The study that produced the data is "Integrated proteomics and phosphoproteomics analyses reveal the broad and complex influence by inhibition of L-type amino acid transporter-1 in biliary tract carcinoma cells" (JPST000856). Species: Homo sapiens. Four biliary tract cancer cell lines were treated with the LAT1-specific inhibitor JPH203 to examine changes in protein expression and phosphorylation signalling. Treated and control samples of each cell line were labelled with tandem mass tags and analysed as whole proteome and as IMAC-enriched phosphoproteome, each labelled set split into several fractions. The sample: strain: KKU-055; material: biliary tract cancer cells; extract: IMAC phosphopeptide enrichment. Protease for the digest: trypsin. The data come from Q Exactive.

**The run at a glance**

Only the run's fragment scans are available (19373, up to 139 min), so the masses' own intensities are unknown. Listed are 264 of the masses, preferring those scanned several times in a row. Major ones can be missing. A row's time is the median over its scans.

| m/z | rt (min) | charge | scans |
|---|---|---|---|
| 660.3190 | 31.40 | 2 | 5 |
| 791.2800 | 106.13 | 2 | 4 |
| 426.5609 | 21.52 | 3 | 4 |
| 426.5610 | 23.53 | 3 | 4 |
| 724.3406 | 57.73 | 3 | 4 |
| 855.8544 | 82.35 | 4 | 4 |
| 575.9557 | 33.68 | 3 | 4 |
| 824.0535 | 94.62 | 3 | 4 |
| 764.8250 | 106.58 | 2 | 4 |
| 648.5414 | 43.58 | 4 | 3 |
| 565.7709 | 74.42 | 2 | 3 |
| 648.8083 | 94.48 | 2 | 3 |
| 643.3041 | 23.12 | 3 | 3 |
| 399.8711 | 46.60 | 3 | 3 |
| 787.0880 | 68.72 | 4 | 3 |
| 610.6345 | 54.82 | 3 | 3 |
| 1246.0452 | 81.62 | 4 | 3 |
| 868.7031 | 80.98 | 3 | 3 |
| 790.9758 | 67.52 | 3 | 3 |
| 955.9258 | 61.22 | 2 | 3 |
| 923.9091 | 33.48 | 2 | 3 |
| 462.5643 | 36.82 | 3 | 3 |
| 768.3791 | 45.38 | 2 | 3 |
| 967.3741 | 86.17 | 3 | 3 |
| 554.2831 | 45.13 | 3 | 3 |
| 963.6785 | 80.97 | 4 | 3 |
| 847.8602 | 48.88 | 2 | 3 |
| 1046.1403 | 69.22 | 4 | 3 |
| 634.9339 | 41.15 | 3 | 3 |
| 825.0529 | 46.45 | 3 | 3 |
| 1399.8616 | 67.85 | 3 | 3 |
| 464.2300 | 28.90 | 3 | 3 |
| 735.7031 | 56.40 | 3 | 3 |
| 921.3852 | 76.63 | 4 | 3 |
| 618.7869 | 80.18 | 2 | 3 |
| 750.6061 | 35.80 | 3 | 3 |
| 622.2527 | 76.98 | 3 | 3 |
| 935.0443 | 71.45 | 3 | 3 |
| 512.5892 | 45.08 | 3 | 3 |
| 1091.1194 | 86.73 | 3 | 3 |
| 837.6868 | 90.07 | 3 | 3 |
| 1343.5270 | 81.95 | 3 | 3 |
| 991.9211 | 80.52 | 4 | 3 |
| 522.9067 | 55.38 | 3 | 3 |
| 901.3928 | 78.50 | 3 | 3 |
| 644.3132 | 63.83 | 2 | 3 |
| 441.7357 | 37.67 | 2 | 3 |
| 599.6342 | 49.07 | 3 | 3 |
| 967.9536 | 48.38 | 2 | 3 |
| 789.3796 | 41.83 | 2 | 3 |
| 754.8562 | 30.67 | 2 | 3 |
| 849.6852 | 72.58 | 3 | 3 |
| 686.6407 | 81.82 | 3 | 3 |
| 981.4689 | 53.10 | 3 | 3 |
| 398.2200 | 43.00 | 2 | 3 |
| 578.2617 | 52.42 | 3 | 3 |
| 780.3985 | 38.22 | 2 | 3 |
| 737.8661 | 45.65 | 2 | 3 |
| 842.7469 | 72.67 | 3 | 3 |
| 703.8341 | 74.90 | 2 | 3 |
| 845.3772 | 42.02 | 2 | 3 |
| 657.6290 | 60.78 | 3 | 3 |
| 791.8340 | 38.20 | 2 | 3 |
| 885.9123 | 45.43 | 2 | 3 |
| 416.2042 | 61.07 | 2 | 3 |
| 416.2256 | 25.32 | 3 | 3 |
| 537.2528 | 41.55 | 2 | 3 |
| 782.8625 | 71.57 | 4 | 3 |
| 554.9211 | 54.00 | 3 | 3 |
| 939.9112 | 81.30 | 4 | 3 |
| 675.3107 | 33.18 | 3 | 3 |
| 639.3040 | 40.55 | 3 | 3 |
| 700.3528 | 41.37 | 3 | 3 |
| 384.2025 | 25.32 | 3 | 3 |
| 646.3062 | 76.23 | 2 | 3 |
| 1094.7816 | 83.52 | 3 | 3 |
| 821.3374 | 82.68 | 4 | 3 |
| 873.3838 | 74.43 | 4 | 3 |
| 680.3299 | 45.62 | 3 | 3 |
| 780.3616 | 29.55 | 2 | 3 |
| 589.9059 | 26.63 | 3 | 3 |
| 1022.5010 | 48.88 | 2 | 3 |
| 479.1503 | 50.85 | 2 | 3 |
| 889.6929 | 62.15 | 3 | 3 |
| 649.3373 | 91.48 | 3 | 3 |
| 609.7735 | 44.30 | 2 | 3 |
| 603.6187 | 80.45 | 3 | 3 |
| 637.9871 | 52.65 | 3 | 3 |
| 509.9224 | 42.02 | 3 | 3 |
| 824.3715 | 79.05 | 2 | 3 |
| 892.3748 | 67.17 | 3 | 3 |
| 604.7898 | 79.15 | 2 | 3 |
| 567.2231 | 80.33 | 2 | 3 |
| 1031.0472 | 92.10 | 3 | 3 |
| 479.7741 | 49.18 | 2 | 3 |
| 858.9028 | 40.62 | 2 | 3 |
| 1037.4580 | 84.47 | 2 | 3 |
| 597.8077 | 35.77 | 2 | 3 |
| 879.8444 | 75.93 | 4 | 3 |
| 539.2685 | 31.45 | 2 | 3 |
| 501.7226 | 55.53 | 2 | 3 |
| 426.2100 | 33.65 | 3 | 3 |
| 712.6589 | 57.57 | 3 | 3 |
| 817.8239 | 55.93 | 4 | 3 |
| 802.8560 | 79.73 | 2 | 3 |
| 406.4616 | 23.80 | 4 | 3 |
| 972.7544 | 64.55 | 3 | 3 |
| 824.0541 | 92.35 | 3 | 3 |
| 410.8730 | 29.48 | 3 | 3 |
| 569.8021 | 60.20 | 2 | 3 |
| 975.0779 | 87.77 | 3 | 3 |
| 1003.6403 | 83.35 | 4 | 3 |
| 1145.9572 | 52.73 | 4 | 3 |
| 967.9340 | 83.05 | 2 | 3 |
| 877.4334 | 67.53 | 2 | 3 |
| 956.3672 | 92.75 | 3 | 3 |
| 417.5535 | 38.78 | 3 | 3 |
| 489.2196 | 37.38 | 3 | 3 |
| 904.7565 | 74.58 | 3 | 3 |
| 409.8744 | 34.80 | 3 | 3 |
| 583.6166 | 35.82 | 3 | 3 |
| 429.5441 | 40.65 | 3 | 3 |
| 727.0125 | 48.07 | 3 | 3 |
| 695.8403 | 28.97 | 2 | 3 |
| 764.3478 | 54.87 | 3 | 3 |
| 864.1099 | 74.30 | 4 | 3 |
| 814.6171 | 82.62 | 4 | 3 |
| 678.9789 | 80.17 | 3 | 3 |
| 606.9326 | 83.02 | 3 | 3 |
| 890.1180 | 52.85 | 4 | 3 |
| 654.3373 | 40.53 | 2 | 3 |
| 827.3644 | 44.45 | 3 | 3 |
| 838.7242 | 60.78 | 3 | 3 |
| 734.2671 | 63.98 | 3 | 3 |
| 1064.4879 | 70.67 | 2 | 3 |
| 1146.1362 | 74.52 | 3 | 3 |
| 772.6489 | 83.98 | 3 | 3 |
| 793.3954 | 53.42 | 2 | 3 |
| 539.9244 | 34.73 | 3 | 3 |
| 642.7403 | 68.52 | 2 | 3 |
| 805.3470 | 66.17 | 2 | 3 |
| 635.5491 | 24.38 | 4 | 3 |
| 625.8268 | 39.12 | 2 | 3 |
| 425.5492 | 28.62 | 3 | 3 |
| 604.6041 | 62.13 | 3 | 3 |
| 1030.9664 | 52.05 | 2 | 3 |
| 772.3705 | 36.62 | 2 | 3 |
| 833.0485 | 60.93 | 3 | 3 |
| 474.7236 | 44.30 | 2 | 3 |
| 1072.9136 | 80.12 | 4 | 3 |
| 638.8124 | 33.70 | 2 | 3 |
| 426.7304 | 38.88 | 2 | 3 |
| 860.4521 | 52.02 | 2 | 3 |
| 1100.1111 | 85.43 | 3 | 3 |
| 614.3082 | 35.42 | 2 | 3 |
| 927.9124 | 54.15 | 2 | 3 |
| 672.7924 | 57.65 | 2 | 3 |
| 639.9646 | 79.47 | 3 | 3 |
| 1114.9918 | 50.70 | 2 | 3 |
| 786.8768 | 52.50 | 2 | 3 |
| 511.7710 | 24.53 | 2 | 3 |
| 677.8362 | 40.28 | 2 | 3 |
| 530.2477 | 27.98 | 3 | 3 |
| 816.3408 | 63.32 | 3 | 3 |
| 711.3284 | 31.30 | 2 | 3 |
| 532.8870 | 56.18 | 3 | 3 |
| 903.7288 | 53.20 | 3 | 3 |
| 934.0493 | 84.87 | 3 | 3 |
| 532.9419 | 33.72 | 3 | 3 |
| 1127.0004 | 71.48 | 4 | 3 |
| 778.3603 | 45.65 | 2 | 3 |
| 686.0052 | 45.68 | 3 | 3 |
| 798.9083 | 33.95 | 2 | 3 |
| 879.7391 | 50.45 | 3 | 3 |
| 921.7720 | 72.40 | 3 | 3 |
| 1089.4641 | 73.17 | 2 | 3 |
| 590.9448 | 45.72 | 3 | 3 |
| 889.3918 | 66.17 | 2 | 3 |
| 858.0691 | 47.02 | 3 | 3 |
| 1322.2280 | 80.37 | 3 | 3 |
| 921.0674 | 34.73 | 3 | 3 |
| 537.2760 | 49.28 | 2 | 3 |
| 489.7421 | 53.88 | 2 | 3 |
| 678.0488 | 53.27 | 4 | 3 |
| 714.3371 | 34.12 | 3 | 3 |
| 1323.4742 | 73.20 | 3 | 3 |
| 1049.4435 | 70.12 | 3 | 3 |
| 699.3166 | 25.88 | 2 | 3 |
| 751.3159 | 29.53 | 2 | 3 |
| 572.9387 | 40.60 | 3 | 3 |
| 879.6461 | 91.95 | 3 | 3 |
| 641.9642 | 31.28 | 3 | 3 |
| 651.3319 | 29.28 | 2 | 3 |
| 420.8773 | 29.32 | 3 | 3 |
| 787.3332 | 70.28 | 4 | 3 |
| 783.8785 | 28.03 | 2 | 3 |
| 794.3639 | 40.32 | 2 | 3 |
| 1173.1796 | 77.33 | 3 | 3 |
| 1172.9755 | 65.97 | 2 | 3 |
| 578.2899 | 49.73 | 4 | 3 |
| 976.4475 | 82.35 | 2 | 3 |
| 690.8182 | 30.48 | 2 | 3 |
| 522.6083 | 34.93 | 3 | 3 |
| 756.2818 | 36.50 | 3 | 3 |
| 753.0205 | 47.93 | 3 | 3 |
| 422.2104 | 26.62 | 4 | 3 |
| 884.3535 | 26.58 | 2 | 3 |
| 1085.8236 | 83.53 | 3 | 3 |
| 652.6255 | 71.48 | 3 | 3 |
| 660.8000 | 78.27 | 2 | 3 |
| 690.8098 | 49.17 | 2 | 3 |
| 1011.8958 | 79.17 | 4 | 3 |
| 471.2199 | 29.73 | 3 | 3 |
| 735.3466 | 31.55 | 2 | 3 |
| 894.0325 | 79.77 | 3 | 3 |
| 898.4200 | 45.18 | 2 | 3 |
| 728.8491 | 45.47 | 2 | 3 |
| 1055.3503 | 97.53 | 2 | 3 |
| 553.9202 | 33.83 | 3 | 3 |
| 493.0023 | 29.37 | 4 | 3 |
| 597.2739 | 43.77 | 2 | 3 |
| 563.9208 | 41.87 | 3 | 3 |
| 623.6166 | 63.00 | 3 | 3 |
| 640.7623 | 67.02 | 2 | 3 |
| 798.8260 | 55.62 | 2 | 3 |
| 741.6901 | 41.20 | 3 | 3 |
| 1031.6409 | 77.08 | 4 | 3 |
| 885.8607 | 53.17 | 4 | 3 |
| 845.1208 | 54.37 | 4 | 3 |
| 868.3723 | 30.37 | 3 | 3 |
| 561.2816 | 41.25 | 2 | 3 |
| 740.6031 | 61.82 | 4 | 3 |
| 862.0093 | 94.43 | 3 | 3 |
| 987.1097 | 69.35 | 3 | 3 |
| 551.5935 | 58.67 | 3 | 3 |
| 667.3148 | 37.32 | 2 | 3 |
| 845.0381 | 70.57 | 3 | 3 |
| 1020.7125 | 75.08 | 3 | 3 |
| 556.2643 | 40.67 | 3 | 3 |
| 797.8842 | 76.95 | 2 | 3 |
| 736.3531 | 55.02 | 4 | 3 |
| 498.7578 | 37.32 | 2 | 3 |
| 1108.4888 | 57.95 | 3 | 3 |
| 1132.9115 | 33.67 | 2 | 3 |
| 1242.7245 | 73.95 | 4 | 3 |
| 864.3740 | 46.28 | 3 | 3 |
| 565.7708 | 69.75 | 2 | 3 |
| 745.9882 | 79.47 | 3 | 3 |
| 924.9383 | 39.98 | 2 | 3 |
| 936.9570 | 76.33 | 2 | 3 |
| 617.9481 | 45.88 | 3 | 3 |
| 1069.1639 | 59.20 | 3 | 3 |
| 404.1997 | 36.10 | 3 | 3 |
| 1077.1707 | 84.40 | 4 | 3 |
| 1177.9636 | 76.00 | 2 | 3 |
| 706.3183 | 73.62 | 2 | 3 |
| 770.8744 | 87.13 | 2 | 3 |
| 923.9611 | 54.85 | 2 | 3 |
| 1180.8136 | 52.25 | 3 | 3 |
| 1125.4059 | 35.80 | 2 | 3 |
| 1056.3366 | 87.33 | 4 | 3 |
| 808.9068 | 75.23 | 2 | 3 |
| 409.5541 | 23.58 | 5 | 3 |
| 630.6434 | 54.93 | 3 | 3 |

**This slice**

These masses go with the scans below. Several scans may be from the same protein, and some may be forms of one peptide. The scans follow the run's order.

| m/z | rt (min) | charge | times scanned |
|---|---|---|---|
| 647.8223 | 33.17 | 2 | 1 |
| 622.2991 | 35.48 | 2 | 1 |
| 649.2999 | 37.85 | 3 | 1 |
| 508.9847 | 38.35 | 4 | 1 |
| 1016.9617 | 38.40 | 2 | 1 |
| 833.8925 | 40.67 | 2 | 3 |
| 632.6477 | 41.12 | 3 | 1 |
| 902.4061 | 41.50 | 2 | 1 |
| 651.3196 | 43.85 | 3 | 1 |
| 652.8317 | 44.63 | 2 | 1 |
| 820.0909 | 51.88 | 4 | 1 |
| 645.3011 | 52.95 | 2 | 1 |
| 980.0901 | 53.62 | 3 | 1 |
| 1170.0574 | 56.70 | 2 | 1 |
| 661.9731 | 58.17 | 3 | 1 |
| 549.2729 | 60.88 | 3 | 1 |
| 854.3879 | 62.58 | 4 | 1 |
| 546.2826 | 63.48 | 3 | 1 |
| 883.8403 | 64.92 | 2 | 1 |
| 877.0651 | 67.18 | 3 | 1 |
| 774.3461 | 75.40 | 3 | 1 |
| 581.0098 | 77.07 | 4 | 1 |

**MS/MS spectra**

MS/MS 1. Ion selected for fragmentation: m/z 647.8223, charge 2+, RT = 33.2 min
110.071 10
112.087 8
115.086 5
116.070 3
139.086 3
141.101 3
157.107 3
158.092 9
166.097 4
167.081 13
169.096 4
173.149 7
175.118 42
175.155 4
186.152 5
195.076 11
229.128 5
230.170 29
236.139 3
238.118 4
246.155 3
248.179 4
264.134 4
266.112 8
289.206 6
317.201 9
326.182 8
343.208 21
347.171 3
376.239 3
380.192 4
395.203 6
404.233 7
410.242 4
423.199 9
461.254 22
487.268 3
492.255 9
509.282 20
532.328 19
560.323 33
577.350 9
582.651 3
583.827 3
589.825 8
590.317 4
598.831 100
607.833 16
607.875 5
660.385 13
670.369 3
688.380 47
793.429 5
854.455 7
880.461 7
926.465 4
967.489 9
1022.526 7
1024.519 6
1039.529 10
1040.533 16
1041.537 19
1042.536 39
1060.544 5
What it could be:
* [TMT6plex]-SSGVQPS[Phospho]PAR (prob. 99%)
From: Disabled homolog 2-interacting protein (DAB2IP, Q5VWQ8)
Ion assignments: {"imm(R-NH3)": 112.09, "internal PA-CO": 141.10, "y1-H2O": 157.11, "y1-NH3": 158.09, "internal PA": 169.10, "y1": 175.12, "y2-NH3": 229.13, "intact tag": 230.17, "y2": 246.16, "a1": 289.21, "b1": 317.20, "y3-NH3": 326.18, "y3": 343.21, "a2": 376.24, "b2": 404.23, "b3": 461.25, "y5-H3PO4": 509.28, "a4": 532.33, "b4": 560.32, "precursor-H3PO4(2+)": 598.83, "a5": 660.39, "b5-H2O": 670.37, "b5": 688.38, "y8-H3PO4": 793.43, "b7-H3PO4": 854.46, "y9-H3PO4": 880.46}

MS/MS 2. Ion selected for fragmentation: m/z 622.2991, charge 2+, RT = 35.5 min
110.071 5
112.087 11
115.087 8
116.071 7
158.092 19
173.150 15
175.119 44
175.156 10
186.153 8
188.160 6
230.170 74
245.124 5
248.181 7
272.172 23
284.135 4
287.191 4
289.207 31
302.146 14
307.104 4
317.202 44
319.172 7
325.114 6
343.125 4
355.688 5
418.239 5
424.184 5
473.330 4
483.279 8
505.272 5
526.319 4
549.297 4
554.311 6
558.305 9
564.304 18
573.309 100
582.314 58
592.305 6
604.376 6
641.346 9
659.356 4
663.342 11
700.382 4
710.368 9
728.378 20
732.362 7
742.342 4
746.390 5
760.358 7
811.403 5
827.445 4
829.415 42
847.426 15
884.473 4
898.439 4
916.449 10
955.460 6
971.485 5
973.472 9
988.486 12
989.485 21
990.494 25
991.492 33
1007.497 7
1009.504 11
What it could be:
* [TMT6plex]-SPS[Phospho]ASSVGSR (prob. 95%)
From: Transcription intermediary factor 1-alpha (TRIM24, O15164)
Ion assignments: {"imm(R-NH3)": 112.09, "y1-NH3": 158.09, "y1": 175.12, "intact tag": 230.17, "y2-NH3": 245.12, "a1": 289.21, "y3-NH3": 302.15, "b1": 317.20, "y3": 319.17, "y4": 418.24, "b3-H3PO4": 483.28, "y5": 505.27, "b4-H3PO4": 554.31, "precursor-H3PO4(2+)": 573.31, "y6": 592.31, "b5-H3PO4": 641.35, "y7": 663.34, "b6-H3PO4": 728.38, "y8-H3PO4": 732.36, "b7-H3PO4": 827.45, "y9-H3PO4": 829.42, "b8-H3PO4": 884.47}

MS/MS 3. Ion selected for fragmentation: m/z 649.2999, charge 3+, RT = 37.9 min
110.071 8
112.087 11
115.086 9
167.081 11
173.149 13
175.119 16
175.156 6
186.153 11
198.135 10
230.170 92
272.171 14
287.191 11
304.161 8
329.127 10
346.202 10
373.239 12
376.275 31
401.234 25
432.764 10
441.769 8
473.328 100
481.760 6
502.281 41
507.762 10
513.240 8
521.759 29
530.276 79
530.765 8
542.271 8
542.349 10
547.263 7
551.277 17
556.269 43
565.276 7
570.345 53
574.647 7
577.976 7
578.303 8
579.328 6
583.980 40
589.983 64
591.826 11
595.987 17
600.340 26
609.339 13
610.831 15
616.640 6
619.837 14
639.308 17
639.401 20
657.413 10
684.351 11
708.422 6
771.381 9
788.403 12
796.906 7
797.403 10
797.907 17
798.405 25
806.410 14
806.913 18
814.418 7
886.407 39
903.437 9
What it could be:
* [TMT6plex]-GNEPGSDRS[Phospho]PS[Phospho]PK[TMT6plex] (prob. 99%)
From: a variant or close relative of Regulation of nuclear pre-mRNA domain-containing protein 2 (RPRD2, Q5VT52)
Ion assignments: {"imm(R-NH3)": 112.09, "intact tag": 230.17, "b1": 287.19, "a2": 373.24, "y1": 376.28, "b2": 401.23, "y2": 473.33, "a3": 502.28, "b8-NH3(2+)": 513.24, "b8(2+)": 521.76, "b3": 530.28, "y3-H3PO4": 542.35, "b9-H3PO4(2+)": 556.27, "precursor-H3PO4(3+)": 616.64, "y4-H3PO4": 639.40, "b5": 684.35, "b6": 771.38, "b7": 886.41}

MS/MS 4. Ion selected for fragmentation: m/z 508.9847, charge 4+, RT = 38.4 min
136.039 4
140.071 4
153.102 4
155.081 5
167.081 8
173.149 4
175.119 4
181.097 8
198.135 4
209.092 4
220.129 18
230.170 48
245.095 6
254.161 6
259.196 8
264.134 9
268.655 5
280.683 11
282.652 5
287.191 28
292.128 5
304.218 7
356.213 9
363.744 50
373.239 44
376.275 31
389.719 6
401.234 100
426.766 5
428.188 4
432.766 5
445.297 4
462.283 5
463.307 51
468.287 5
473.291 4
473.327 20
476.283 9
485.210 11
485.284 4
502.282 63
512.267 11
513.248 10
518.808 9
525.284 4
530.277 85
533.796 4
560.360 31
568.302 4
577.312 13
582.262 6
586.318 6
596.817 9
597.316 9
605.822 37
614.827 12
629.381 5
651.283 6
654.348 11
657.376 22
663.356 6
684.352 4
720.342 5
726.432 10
What it could be:
* [TMT6plex]-GNEPGSDRS[Phospho]PS[Phospho]PSK[TMT6plex] (prob. 65%)
* [TMT6plex]-GNEPGS[Phospho]DRSPS[Phospho]PSK[TMT6plex] (prob. 20%)
* [TMT6plex]-GNEPGS[Phospho]DRS[Phospho]PSPSK[TMT6plex] (prob. 15%)
Localization is not certain.
From: Regulation of nuclear pre-mRNA domain-containing protein 2 (RPRD2, Q5VT52)
Ion assignments under the best match: {"internal PG": 155.08, "intact tag": 230.17, "a1": 259.20, "y3(2+)": 280.68, "b1": 287.19, "a2": 373.24, "y1": 376.28, "b2": 401.23, "y2-H2O": 445.30, "y2": 463.31, "a3": 502.28, "b3-H2O": 512.27, "b3-NH3": 513.25, "b3": 530.28, "y3": 560.36, "y4-H3PO4": 629.38, "b5": 684.35, "y5-H3PO4": 726.43}

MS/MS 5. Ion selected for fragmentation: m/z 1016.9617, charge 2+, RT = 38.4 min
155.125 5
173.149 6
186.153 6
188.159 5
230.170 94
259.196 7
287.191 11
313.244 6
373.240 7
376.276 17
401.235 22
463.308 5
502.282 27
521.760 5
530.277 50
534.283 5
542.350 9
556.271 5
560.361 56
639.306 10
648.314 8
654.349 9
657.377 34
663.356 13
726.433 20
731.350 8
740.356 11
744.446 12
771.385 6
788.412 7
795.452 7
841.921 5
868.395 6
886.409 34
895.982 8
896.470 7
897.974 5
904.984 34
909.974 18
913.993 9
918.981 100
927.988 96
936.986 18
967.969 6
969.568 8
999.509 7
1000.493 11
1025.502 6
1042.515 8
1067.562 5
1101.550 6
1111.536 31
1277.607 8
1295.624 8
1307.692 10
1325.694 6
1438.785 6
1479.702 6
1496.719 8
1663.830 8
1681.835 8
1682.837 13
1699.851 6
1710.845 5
What it could be:
* [TMT6plex]-GNEPGSDRS[Phospho]PS[Phospho]PSK[TMT6plex] (prob. 99%)
From: Regulation of nuclear pre-mRNA domain-containing protein 2 (RPRD2, Q5VT52)
Ion assignments: {"intact tag": 230.17, "a1": 259.20, "b1": 287.19, "a2": 373.24, "y1": 376.28, "b2": 401.24, "y2": 463.31, "a3": 502.28, "b8(2+)": 521.76, "b3": 530.28, "y3-H2O": 542.35, "b9-H3PO4(2+)": 556.27, "y3": 560.36, "y5-H3PO4": 726.43, "b6": 771.39, "b7-H2O": 868.40, "b7": 886.41, "precursor-H3PO4(2+)": 967.97, "b8": 1042.52, "b9-H3PO4": 1111.54}

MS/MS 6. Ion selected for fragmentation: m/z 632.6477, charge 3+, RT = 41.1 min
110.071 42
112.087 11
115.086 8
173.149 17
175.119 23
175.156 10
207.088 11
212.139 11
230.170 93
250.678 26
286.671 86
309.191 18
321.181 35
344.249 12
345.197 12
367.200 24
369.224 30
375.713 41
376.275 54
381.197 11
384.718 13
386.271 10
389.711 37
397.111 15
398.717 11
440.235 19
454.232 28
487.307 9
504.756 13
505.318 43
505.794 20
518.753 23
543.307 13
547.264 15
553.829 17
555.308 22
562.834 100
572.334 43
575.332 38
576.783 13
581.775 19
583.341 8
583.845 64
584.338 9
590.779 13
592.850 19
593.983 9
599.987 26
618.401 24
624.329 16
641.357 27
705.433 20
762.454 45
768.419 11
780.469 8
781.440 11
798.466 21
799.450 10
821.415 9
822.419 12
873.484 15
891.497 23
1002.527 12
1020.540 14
What it could be:
* [TMT6plex]-RADS[Phospho]HEEGSLEK[TMT6plex] (prob. 99%)
From: BCL-6 corepressor-like protein 1 (BCORL1, Q5H9F3)
Ion assignments: {"imm(H)": 110.07, "imm(R-NH3)": 112.09, "intact tag": 230.17, "b3(2+)": 286.67, "b4-H3PO4(2+)": 321.18, "y1": 376.28, "b1": 386.27, "b5-H3PO4(2+)": 389.71, "b6-H3PO4(2+)": 454.23, "y2-H2O": 487.31, "y2": 505.32, "b7-H3PO4(2+)": 518.75, "b8-H3PO4(2+)": 547.26, "b3-NH3": 555.31, "b3": 572.33, "b9-H3PO4(2+)": 590.78, "precursor-H3PO4(3+)": 599.99, "y3": 618.40, "b4-H3PO4": 641.36, "y4": 705.43, "y5": 762.45, "y6-H2O": 873.48, "y6": 891.50, "y7-H2O": 1002.53, "y7": 1020.54}

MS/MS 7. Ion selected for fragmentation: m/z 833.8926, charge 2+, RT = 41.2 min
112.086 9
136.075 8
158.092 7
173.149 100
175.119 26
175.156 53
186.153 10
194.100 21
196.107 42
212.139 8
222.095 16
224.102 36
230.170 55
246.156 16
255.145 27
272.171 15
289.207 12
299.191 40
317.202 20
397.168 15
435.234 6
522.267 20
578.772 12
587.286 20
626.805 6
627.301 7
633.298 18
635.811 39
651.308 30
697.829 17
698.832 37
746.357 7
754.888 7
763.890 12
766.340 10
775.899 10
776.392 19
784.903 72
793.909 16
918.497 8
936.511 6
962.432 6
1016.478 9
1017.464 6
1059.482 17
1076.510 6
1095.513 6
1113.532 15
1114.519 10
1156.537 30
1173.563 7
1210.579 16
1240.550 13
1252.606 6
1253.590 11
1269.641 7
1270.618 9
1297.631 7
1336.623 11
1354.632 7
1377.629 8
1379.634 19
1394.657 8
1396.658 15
What it could be:
* [TMT6plex]-S[Phospho]PPPGRDESYPR (prob. 99%)
From: Regulation of nuclear pre-mRNA domain-containing protein 2 (RPRD2, Q5VT52)
Ion assignments: {"imm(R-NH3)": 112.09, "imm(Y)": 136.08, "y1-NH3": 158.09, "y1": 175.12, "intact tag": 230.17, "y2-NH3": 255.15, "y2": 272.17, "b1": 397.17, "y3": 435.23, "y4": 522.27, "y10-NH3(2+)": 578.77, "y10(2+)": 587.29, "y11-H2O(2+)": 626.81, "y11-NH3(2+)": 627.30, "y5-H2O": 633.30, "y11(2+)": 635.81, "y5": 651.31, "y6": 766.34, "precursor-H3PO4(2+)": 784.90, "b7-H3PO4": 918.50, "y8-NH3": 962.43, "b7": 1016.48, "y9-NH3": 1059.48, "y9": 1076.51, "y10-NH3": 1156.54, "y10": 1173.56, "y11-H2O": 1252.61, "y11-NH3": 1253.59, "y11": 1270.62, "b10-H3PO4": 1297.63}

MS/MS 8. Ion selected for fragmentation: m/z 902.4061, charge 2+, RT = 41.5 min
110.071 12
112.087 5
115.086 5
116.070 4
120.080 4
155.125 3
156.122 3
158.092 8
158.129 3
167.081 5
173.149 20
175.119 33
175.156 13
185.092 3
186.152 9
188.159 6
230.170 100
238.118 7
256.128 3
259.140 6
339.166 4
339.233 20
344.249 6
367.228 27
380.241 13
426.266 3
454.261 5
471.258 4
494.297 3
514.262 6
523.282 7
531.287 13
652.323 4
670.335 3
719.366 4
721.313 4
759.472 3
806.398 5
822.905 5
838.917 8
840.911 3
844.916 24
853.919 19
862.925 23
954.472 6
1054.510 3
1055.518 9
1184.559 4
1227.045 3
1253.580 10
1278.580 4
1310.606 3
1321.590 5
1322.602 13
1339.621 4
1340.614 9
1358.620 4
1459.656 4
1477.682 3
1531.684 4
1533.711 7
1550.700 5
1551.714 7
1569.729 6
What it could be:
* [TMT6plex]-HSS[Phospho]ETFSSTPSATR (prob. 80%)
* [TMT6plex]-HSSET[Phospho]FSSTPSATR (prob. 15%)
Localization is not certain.
From: Insulin receptor substrate 1 (IRS1, P35568)
Ion assignments under the best match: {"imm(H)": 110.07, "imm(R-NH3)": 112.09, "imm(F)": 120.08, "y1-NH3": 158.09, "y1": 175.12, "intact tag": 230.17, "internal PSA-H2O": 238.12, "internal PSA": 256.13, "y2-NH3": 259.14, "a1": 339.23, "b1": 367.23, "a2": 426.27, "b2": 454.26, "y5-NH3": 514.26, "b3-H3PO4": 523.28, "y5": 531.29, "b4-H3PO4": 652.32, "y7": 719.37, "y8": 806.40, "y10": 1054.51, "y13-H3PO4": 1339.62}

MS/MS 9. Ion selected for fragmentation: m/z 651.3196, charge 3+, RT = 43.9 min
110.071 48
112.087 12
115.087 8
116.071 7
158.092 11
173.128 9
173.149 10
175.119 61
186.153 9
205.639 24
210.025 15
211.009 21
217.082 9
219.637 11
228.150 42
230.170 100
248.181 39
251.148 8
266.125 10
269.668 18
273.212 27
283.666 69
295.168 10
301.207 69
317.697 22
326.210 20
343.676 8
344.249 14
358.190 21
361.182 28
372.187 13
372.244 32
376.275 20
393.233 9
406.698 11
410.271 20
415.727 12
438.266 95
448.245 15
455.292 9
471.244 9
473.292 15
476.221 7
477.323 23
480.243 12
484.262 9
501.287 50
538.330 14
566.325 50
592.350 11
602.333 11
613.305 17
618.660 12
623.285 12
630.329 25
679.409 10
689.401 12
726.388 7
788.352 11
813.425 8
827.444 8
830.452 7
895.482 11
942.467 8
What it could be:
* [TMT6plex]-AHQITDESLEST[Phospho]RR (prob. 60%)
* [TMT6plex]-AHQITDESLES[Phospho]TRR (prob. 35%)
Localization is not certain.
From: Synaptosomal-associated protein 23 (SNAP23, O00161)
Ion assignments under the best match: {"imm(H)": 110.07, "imm(R-NH3)": 112.09, "y1-NH3": 158.09, "y1": 175.12, "internal TD": 217.08, "b2(2+)": 219.64, "intact tag": 230.17, "y4-H3PO4(2+)": 251.15, "internal HQ": 266.13, "a1": 273.21, "b3(2+)": 283.67, "b1": 301.21, "a2": 410.27, "y7-H3PO4(2+)": 415.73, "b2": 438.27, "b6(2+)": 448.25, "y4-H3PO4": 501.29, "a3": 538.33, "b3": 566.33, "precursor-H3PO4(3+)": 618.66, "y5-H3PO4": 630.33, "b4": 679.41, "y7-H3PO4": 830.45, "b6": 895.48}

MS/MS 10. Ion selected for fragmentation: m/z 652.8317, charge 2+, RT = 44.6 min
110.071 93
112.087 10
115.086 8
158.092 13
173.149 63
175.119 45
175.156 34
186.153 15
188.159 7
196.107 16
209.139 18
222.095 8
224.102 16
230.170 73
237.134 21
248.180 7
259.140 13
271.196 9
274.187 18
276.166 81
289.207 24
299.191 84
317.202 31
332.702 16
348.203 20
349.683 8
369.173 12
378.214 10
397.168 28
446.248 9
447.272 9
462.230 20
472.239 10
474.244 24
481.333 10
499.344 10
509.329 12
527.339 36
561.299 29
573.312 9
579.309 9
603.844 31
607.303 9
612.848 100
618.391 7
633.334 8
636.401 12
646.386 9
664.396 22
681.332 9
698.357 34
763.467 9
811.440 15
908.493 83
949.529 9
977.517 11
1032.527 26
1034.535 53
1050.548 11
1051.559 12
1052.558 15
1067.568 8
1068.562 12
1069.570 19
What it could be:
* [TMT6plex]-S[Phospho]PLHVGETR (prob. 99%)
From: Transcription intermediary factor 1-alpha (TRIM24, O15164)
Ion assignments: {"imm(H)": 110.07, "imm(R-NH3)": 112.09, "y1-NH3": 158.09, "y1": 175.12, "intact tag": 230.17, "y2-NH3": 259.14, "y2": 276.17, "internal PLH": 348.20, "y6(2+)": 349.68, "a1": 369.17, "b1": 397.17, "internal PLHV": 447.27, "y4": 462.23, "b3-H3PO4": 509.33, "y5": 561.30, "a3": 579.31, "precursor-H3PO4(2+)": 603.84, "b3": 607.30, "internal PLHVGE": 633.33, "b4-H3PO4": 646.39, "y6-NH3": 681.33, "y6": 698.36, "y7": 811.44, "y8": 908.49}

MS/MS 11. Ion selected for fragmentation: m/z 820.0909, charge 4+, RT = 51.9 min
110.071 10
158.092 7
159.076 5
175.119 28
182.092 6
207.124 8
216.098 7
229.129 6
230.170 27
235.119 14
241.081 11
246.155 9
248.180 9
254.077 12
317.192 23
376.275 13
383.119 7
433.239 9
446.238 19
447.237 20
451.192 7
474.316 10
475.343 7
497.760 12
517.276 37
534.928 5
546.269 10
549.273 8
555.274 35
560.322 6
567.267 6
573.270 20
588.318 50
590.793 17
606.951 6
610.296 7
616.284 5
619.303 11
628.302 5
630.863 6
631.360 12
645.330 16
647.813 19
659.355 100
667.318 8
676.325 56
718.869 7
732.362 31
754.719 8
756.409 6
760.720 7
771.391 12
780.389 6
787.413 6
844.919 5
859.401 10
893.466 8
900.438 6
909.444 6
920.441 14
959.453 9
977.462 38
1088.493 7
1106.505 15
What it could be:
* [TMT6plex]-SEAAAPHTDAGGGLS[Phospho]S[Phospho]DEEEGTSSQAEAAR (prob. 99%)
From: DNA repair protein complementing XP-C cells (XPC, Q01831)
Ion assignments: {"imm(H)": 110.07, "y1-NH3": 158.09, "internal GT": 159.08, "y1": 175.12, "internal PH-CO": 207.12, "internal SQ": 216.10, "y2-NH3": 229.13, "intact tag": 230.17, "internal PH": 235.12, "y2": 246.16, "y3": 317.19, "b7(2+)": 447.24, "internal PHTD": 451.19, "b8(2+)": 497.76, "b3": 517.28, "b9-H2O(2+)": 546.27, "b9(2+)": 555.27, "a4": 560.32, "b4": 588.32, "b10(2+)": 590.79, "b11-H2O(2+)": 610.30, "b11(2+)": 619.30, "y6-NH3": 628.30, "a5": 631.36, "y6": 645.33, "b12(2+)": 647.81, "b5": 659.36, "b13-H2O(2+)": 667.32, "b13(2+)": 676.33, "y7": 732.36, "b6": 756.41, "b7": 893.47, "y9": 920.44, "y10-H2O": 959.45, "y10": 977.46, "y11-H2O": 1088.49, "y11": 1106.51}

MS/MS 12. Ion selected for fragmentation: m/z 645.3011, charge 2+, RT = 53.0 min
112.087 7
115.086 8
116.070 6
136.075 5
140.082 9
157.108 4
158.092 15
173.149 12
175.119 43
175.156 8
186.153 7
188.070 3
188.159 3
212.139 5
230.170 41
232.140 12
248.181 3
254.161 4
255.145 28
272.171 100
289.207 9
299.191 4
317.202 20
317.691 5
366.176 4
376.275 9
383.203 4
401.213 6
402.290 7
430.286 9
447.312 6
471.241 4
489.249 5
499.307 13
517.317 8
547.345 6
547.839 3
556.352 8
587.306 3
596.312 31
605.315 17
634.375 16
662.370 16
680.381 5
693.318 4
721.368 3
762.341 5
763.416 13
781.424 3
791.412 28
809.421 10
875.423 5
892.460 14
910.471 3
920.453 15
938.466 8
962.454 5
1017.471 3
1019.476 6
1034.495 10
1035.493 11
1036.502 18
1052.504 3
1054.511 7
What it could be:
* [TMT6plex]-SLS[Phospho]YEEPR (prob. 99%)
From: mRNA-decapping enzyme 1B (DCP1B, Q8IZD4)
Ion assignments: {"imm(R-NH3)": 112.09, "imm(Y)": 136.08, "y1-H2O": 157.11, "y1-NH3": 158.09, "y1": 175.12, "intact tag": 230.17, "y2-H2O": 254.16, "y2-NH3": 255.15, "y2": 272.17, "a1": 289.21, "b1": 317.20, "y3-H2O": 383.20, "y3": 401.21, "a2": 402.29, "b2": 430.29, "b3-H3PO4": 499.31, "precursor-H3PO4(2+)": 596.31, "b4-H3PO4": 662.37, "y5": 693.32, "y6-H3PO4": 762.34, "b5-H3PO4": 791.41, "y7-H3PO4": 875.42, "b6-H3PO4": 920.45}

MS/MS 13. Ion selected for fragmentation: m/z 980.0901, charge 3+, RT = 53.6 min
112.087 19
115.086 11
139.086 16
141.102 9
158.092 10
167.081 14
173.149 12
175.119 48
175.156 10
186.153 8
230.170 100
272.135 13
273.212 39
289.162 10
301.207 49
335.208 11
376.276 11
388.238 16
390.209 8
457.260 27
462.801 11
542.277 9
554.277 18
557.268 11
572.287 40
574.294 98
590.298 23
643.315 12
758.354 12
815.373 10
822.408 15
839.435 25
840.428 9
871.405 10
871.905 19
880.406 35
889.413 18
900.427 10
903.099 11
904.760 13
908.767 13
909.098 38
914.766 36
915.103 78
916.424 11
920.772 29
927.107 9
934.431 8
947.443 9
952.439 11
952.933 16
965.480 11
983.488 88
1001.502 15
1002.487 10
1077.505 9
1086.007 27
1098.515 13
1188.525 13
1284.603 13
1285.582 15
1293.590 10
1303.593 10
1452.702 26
What it could be:
* [TMT6plex]-ASSDGEGTMS[Phospho]RPASVDGSPVS[Phospho]PSTNR (prob. 45%)
* [TMT6plex]-ASS[Phospho]DGEGTMSRPASVDGSPVS[Phospho]PSTNR (prob. 45%)
Localization is not certain.
From: Insulin receptor substrate 1 (IRS1, P35568)
Ion assignments under the best match: {"imm(R-NH3)": 112.09, "y1-NH3": 158.09, "y1": 175.12, "intact tag": 230.17, "y2-NH3": 272.14, "a1": 273.21, "y2": 289.16, "b1": 301.21, "b2": 388.24, "y3": 390.21, "b3-H2O": 457.26, "y5-NH3": 557.27, "b4-H2O": 572.29, "y5": 574.29, "b4": 590.30, "y6-H3PO4": 643.32, "b6-H2O": 758.35, "b7-H2O": 815.37, "y8-H3PO4": 839.44, "b16-H3PO4(2+)": 880.41, "b8-H2O": 916.42, "b8": 934.43, "b18-H3PO4(2+)": 952.44, "b18-H3PO4(2+) 13C": 952.93, "y10-H3PO4": 983.49, "y11-H3PO4": 1098.52, "y15-H3PO4": 1452.70}

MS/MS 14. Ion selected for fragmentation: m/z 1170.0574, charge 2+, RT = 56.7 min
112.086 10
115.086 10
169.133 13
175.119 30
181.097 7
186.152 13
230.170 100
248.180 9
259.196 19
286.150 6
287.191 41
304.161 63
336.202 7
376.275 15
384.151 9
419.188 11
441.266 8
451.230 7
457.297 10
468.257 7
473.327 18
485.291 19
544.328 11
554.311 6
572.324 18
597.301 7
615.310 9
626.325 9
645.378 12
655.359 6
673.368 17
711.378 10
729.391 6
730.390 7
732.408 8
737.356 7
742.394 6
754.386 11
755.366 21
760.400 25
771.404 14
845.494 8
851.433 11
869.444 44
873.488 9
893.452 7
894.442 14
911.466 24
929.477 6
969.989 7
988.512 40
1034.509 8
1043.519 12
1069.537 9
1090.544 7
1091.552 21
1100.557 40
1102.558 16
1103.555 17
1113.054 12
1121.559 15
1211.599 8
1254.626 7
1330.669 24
What it could be:
* [TMT6plex]-GPTSTSIDNIDGT[Phospho]PVRDER (prob. 99%)
From: Regulation of nuclear pre-mRNA domain-containing protein 2 (RPRD2, Q5VT52)
Ion assignments: {"imm(R-NH3)": 112.09, "y1": 175.12, "intact tag": 230.17, "a1": 259.20, "y2-H2O": 286.15, "b1": 287.19, "y2": 304.16, "y3": 419.19, "a3": 457.30, "internal PVRD": 468.26, "b3": 485.29, "a4": 544.33, "b4-H2O": 554.31, "b4": 572.32, "internal PVRDE": 597.30, "a5": 645.38, "b5-H2O": 655.36, "b5": 673.37, "a6": 732.41, "b6-H2O": 742.39, "y6-NH3": 754.39, "b6": 760.40, "y6": 771.40, "a7": 845.49, "b7": 873.49, "y8-H3PO4": 911.47, "b8": 988.51, "b9": 1102.56, "b9 13C": 1103.56, "b11": 1330.67}

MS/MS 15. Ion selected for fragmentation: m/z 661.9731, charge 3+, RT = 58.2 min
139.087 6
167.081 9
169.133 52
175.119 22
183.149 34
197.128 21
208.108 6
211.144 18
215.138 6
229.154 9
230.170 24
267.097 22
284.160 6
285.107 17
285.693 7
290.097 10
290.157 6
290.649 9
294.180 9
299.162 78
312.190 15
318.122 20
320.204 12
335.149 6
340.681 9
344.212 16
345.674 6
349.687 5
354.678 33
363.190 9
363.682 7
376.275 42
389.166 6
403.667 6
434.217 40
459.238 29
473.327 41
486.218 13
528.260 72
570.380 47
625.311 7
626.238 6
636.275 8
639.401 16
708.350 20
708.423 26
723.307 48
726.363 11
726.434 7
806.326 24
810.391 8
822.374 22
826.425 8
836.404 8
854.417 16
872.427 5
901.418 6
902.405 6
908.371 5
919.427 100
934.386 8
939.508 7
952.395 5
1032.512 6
What it could be:
* [TMT6plex]-NDS[Phospho]PTQIPVSSDVC[Carbamidomethyl]R (prob. 99%)
From: TBC1 domain family member 15 (TBC1D15, Q8TC07)
Ion assignments: {"internal PV-CO": 169.13, "y1": 175.12, "internal IP-CO": 183.15, "internal PV": 197.13, "internal IP": 211.14, "intact tag": 230.17, "internal PVS": 284.16, "internal SSD": 290.10, "y2-NH3": 318.12, "y2": 335.15, "b1": 344.21, "internal VSSD": 389.17, "y3": 434.22, "b2": 459.24, "internal PVSSD": 486.22, "b3-H3PO4": 528.26, "b4-H3PO4": 625.31, "b3": 626.24, "y5": 636.28, "y6": 723.31, "b5-H3PO4": 726.36, "b5-H2O": 806.33, "y7": 822.37, "b6-H3PO4": 854.42, "y8-H2O": 901.42, "y8-NH3": 902.41, "y8": 919.43, "b6-H2O": 934.39, "b6": 952.40, "y9": 1032.51}

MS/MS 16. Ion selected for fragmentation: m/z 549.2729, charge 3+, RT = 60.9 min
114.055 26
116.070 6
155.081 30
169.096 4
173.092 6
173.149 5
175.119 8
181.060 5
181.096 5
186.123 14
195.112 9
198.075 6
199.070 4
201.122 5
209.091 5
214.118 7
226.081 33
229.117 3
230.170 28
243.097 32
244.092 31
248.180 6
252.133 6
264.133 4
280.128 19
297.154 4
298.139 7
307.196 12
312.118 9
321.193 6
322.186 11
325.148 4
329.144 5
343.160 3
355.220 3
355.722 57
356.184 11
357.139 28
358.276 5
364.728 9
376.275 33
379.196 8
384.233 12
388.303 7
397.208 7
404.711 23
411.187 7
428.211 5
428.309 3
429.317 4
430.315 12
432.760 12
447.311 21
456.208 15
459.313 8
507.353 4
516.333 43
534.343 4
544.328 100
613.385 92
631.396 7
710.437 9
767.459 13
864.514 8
What it could be:
* [Acetyl]-AENVVEPGPPS[Phospho]AK[TMT6plex] (prob. 99%)
From: Histone acetyltransferase p300 (EP300, Q09472)
Ion assignments: {"b1": 114.06, "internal PG": 155.08, "internal NV-CO": 186.12, "internal PP": 195.11, "internal VE-CO": 201.12, "internal NV": 214.12, "internal EN-H2O": 226.08, "internal VE": 229.12, "intact tag": 230.17, "b2": 243.10, "internal EN": 244.09, "internal PGP": 252.13, "y4-H3PO4(2+)": 307.20, "internal ENV-H2O": 325.15, "a3": 329.14, "internal ENV": 343.16, "y5-H3PO4(2+)": 355.72, "y4(2+)": 356.18, "b3": 357.14, "y1": 376.28, "y6-H3PO4(2+)": 384.23, "y5(2+)": 404.71, "a4": 428.21, "y7-H3PO4(2+)": 432.76, "y2": 447.31, "b4": 456.21, "y3-H3PO4": 516.33, "y4-H3PO4": 613.39, "y5-H3PO4": 710.44, "y6-H3PO4": 767.46, "y7-H3PO4": 864.51}

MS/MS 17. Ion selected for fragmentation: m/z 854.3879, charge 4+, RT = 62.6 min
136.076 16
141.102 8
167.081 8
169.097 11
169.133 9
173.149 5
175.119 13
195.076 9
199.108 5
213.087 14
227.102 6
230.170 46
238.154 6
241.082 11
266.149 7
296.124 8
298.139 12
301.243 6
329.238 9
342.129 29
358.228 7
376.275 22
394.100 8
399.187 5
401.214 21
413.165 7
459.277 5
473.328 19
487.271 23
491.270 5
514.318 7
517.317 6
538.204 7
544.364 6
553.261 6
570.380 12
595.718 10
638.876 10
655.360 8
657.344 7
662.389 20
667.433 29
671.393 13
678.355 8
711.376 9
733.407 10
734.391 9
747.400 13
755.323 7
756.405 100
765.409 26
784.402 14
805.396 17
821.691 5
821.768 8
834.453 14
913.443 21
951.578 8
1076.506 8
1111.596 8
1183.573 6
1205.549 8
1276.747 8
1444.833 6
What it could be:
* [TMT6plex]-QEPAEEYETPES[Phospho]PVPPARS[Phospho]PS[Phospho]PPPK[TMT6plex] (prob. 35%)
* [TMT6plex]-QEPAEEYET[Phospho]PES[Phospho]PVPPARSPS[Phospho]PPPK[TMT6plex] (prob. 20%)
* [TMT6plex]-QEPAEEYET[Phospho]PES[Phospho]PVPPARS[Phospho]PSPPPK[TMT6plex] (prob. 20%)
* [TMT6plex]-QEPAEEYET[Phospho]PESPVPPARS[Phospho]PS[Phospho]PPPK[TMT6plex] (prob. 15%)
Localization is not certain.
From: Atrophin-1 (ATN1, P54259)
Ion assignments under the best match: {"imm(Y)": 136.08, "intact tag": 230.17, "internal PPA": 266.15, "internal EPA": 298.14, "b1": 358.23, "y1": 376.28, "internal PES[Phospho]": 394.10, "a2": 459.28, "y2": 473.33, "b2": 487.27, "y3": 570.38, "b4": 655.36, "y4": 667.43, "y11-H3PO4(2+)": 711.38, "a5": 756.41, "b5": 784.40, "b6": 913.44, "b7": 1076.51, "b8": 1205.55}

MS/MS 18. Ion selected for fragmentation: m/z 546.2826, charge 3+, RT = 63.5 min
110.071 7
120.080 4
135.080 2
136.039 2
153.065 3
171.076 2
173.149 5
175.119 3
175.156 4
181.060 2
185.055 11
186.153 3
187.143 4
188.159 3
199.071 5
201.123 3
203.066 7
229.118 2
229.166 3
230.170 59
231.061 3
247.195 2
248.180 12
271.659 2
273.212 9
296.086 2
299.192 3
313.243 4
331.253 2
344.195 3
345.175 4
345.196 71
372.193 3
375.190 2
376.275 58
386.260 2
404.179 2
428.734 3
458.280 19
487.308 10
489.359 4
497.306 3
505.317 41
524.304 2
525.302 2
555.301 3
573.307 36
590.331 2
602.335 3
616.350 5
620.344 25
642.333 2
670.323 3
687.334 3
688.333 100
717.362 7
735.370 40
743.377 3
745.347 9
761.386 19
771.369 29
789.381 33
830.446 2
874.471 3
What it could be:
* [TMT6plex]-N[Deamidated]LDDTIDDEK[TMT6plex] (prob. 99%)
From: Polyadenylate-binding protein 4 (PABPC4, Q13310) (or a close relative)
Ion assignments: {"internal LD-CO": 201.12, "internal DD-CO": 203.07, "internal LD": 229.12, "intact tag": 230.17, "internal DD": 231.06, "b1": 345.20, "y1": 376.28, "b2": 458.28, "y2-H2O": 487.31, "y2": 505.32, "b3-H2O": 555.30, "b3": 573.31, "y3-H2O": 602.34, "y3": 620.34, "b4-H2O": 670.32, "b4": 688.33, "y4-H2O": 717.36, "y4": 735.37, "a5": 761.39, "b5-H2O": 771.37, "b5": 789.38, "y5-H2O": 830.45}

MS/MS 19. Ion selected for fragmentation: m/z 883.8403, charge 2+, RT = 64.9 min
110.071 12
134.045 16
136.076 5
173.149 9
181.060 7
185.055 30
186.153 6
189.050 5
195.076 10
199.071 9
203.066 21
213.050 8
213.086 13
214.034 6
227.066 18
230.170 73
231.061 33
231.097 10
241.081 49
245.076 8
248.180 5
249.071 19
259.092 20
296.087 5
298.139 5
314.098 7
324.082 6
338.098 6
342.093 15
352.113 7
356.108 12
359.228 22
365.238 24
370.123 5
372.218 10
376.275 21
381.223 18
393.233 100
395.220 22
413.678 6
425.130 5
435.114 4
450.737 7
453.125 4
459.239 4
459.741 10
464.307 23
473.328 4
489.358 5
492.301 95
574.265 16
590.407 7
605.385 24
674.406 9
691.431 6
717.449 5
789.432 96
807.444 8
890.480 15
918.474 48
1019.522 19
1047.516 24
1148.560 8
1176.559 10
What it could be:
* [TMT6plex]-YVIS[Phospho]DEEEEDDD (prob. 99%)
From: RNA polymerase-associated protein LEO1 (LEO1, Q8WVC0)
Ion assignments: {"y1": 134.05, "imm(Y)": 136.08, "internal DE-H2O": 227.07, "intact tag": 230.17, "y2-H2O": 231.06, "internal EE-CO": 231.10, "internal EE-H2O": 241.08, "internal DE": 245.08, "y2": 249.07, "internal EE": 259.09, "a1": 365.24, "b1": 393.23, "a2": 464.31, "b2": 492.30, "b3": 605.39, "b4-H3PO4": 674.41, "b5-H3PO4": 789.43, "b6-H3PO4": 918.47, "b7-H3PO4": 1047.52, "b8-H3PO4": 1176.56}

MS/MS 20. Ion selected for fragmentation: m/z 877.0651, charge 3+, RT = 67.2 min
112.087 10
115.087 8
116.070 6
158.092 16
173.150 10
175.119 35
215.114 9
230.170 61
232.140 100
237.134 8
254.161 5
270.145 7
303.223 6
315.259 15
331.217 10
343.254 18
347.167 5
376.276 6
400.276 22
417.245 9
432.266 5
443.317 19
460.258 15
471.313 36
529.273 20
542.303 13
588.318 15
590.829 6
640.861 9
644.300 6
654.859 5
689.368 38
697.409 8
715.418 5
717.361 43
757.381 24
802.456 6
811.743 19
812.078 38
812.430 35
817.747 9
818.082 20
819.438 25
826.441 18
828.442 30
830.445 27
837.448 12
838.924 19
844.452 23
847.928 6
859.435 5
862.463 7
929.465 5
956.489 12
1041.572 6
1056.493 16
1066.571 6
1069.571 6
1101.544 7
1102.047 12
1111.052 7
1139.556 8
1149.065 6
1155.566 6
What it could be:
* [TMT6plex]-TEQELPRPQS[Phospho]PSDLDS[Phospho]LDGR (prob. 99%)
From: Atrophin-1 (ATN1, P54259)
Ion assignments: {"imm(R-NH3)": 112.09, "y1-NH3": 158.09, "y1": 175.12, "y2-NH3": 215.11, "intact tag": 230.17, "y2": 232.14, "internal PR": 254.16, "a1": 303.22, "b1": 331.22, "y3": 347.17, "a2": 432.27, "b2": 460.26, "y5-H3PO4": 529.27, "b7(2+)": 542.30, "b3": 588.32, "b8(2+)": 590.83, "y6-H3PO4": 644.30, "b9(2+)": 654.86, "b10-H3PO4(2+)": 689.37, "b4": 717.36, "y7-H3PO4": 757.38, "b5-H2O": 812.43, "b5": 830.45, "b13-H3PO4(2+)": 838.92, "y10-H3PO4": 1056.49, "b7-NH3": 1066.57}

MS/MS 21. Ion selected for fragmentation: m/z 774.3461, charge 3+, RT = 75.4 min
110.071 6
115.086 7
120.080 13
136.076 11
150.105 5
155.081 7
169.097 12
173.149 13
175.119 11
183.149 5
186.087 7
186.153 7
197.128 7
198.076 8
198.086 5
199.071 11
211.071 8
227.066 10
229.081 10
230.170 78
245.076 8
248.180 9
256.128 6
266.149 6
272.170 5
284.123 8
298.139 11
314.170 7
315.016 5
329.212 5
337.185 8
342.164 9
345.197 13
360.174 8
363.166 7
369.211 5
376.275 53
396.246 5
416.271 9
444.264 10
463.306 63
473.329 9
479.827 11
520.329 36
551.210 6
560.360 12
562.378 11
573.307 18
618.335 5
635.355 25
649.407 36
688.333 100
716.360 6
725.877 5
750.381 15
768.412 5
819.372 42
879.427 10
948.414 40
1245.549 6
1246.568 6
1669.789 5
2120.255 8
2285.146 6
What it could be:
* [TMT6plex]-DVEDMELS[Phospho]DVEDDGSK[TMT6plex] (prob. 99%)
From: Regulation of nuclear pre-mRNA domain-containing protein 2 (RPRD2, Q5VT52)
Ion assignments: {"internal ED-H2O": 227.07, "intact tag": 230.17, "internal ED": 245.08, "b1": 345.20, "y1": 376.28, "a2": 416.27, "b2": 444.26, "y2": 463.31, "y3": 520.33, "b3": 573.31, "y4": 635.36, "b4": 688.33, "y5": 750.38, "b5": 819.37, "y6": 879.43, "b6": 948.41, "b9-H3PO4": 1245.55}

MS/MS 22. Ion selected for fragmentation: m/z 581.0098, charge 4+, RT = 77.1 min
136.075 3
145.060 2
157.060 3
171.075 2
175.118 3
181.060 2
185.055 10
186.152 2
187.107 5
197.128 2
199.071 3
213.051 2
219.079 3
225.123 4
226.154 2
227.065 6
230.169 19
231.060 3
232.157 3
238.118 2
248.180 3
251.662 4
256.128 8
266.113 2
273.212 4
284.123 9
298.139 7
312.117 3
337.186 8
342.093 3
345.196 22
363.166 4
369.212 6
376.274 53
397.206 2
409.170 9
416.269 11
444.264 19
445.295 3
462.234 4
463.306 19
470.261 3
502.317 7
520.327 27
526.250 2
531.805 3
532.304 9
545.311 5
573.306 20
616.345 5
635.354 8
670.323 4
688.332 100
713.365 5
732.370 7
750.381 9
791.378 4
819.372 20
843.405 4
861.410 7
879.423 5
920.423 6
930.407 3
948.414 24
The same neutral mass as scan 21, in a different charge state, but 2 min later. Recurring here: that scan's b5, b6, y1, y2, y3, y4, y5 and y6.
What it could be:
* [TMT6plex]-DVEDMELS[Phospho]DVEDDGSK[TMT6plex] (prob. 99%)
From: Regulation of nuclear pre-mRNA domain-containing protein 2 (RPRD2, Q5VT52)
Ion assignments: {"internal GS": 145.06, "intact tag": 230.17, "internal DD": 231.06, "y2(2+)": 232.16, "y3-H2O(2+)": 251.66, "b1": 345.20, "y1": 376.27, "a2": 416.27, "b2": 444.26, "y2-H2O": 445.30, "y2": 463.31, "y3-H2O": 502.32, "y3": 520.33, "a3": 545.31, "b3": 573.31, "y4": 635.35, "b4-H2O": 670.32, "b4": 688.33, "y5-H2O": 732.37, "y5": 750.38, "a5": 791.38, "b5": 819.37, "y6-H2O": 861.41, "y6": 879.42, "a6": 920.42, "b6-H2O": 930.41, "b6": 948.41}

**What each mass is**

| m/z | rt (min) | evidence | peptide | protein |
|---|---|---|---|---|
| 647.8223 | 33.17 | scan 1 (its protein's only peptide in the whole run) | [TMT6plex]-SSGVQPS[Phospho]PAR | DAB2IP (rests on one peptide) |
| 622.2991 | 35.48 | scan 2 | [TMT6plex]-SPS[Phospho]ASSVGSR | TRIM24 |
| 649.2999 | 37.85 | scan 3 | [TMT6plex]-GNEPGSDRS[Phospho]PS[Phospho]PK[TMT6plex] | a variant or close relative of RPRD2 |
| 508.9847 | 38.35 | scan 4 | [TMT6plex]-GNEPGSDRS[Phospho]PS[Phospho]PSK[TMT6plex] (site uncertain) | RPRD2 |
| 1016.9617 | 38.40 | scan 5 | [TMT6plex]-GNEPGSDRS[Phospho]PS[Phospho]PSK[TMT6plex] | RPRD2 |
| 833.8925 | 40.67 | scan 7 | [TMT6plex]-S[Phospho]PPPGRDESYPR | RPRD2 |
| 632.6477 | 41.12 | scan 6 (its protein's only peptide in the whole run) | [TMT6plex]-RADS[Phospho]HEEGSLEK[TMT6plex] | BCORL1 (rests on one peptide) |
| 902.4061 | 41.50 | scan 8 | [TMT6plex]-HSS[Phospho]ETFSSTPSATR (site uncertain) | IRS1 |
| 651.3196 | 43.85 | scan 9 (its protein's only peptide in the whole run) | [TMT6plex]-AHQITDESLEST[Phospho]RR (site uncertain) | SNAP23 (rests on one peptide) |
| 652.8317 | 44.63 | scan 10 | [TMT6plex]-S[Phospho]PLHVGETR | TRIM24 |
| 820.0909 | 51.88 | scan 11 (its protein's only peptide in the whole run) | [TMT6plex]-SEAAAPHTDAGGGLS[Phospho]S[Phospho]DEEEGTSSQAEAAR | XPC (rests on one peptide) |
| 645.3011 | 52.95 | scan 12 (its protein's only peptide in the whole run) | [TMT6plex]-SLS[Phospho]YEEPR | DCP1B (rests on one peptide) |
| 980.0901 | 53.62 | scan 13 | [TMT6plex]-ASSDGEGTMS[Phospho]RPASVDGSPVS[Phospho]PSTNR (site uncertain) | IRS1 |
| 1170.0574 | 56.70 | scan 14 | [TMT6plex]-GPTSTSIDNIDGT[Phospho]PVRDER | RPRD2 |
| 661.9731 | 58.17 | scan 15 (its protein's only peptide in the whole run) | [TMT6plex]-NDS[Phospho]PTQIPVSSDVC[Carbamidomethyl]R | TBC1D15 (rests on one peptide) |
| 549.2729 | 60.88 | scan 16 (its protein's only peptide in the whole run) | [Acetyl]-AENVVEPGPPS[Phospho]AK[TMT6plex] | EP300 (rests on one peptide) |
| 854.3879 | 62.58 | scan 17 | [TMT6plex]-QEPAEEYETPES[Phospho]PVPPARS[Phospho]PS[Phospho]PPPK[TMT6plex] (site uncertain) | ATN1 |
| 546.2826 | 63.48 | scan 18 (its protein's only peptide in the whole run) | [TMT6plex]-N[Deamidated]LDDTIDDEK[TMT6plex] | PABPC4 (or a close relative) (rests on one peptide) |
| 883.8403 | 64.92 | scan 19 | [TMT6plex]-YVIS[Phospho]DEEEEDDD | LEO1 |
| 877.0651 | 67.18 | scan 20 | [TMT6plex]-TEQELPRPQS[Phospho]PSDLDS[Phospho]LDGR | ATN1 |
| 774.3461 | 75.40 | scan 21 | [TMT6plex]-DVEDMELS[Phospho]DVEDDGSK[TMT6plex] | RPRD2 |
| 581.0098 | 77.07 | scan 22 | [TMT6plex]-DVEDMELS[Phospho]DVEDDGSK[TMT6plex] | RPRD2 |

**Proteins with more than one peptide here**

- Scans 2 and 10: 2 peptides of Transcription intermediary factor 1-alpha (TRIM24, O15164). These scans cover residues 685-694 and 811-819 of its 1050 residues.
- Scans 3, 4, 5, 7, 14, 21 and 22: 5 peptides of Regulation of nuclear pre-mRNA domain-containing protein 2 (RPRD2, Q5VT52) or of its close relatives.
- Scans 8 and 13: 2 peptides of Insulin receptor substrate 1 (IRS1, P35568). These scans cover residues 328-353 and 1099-1112 of its 1242 residues.
- Scans 17 and 20: 2 peptides of Atrophin-1 (ATN1, P54259). These scans cover residues 92-111 and 728-752 of its 1190 residues.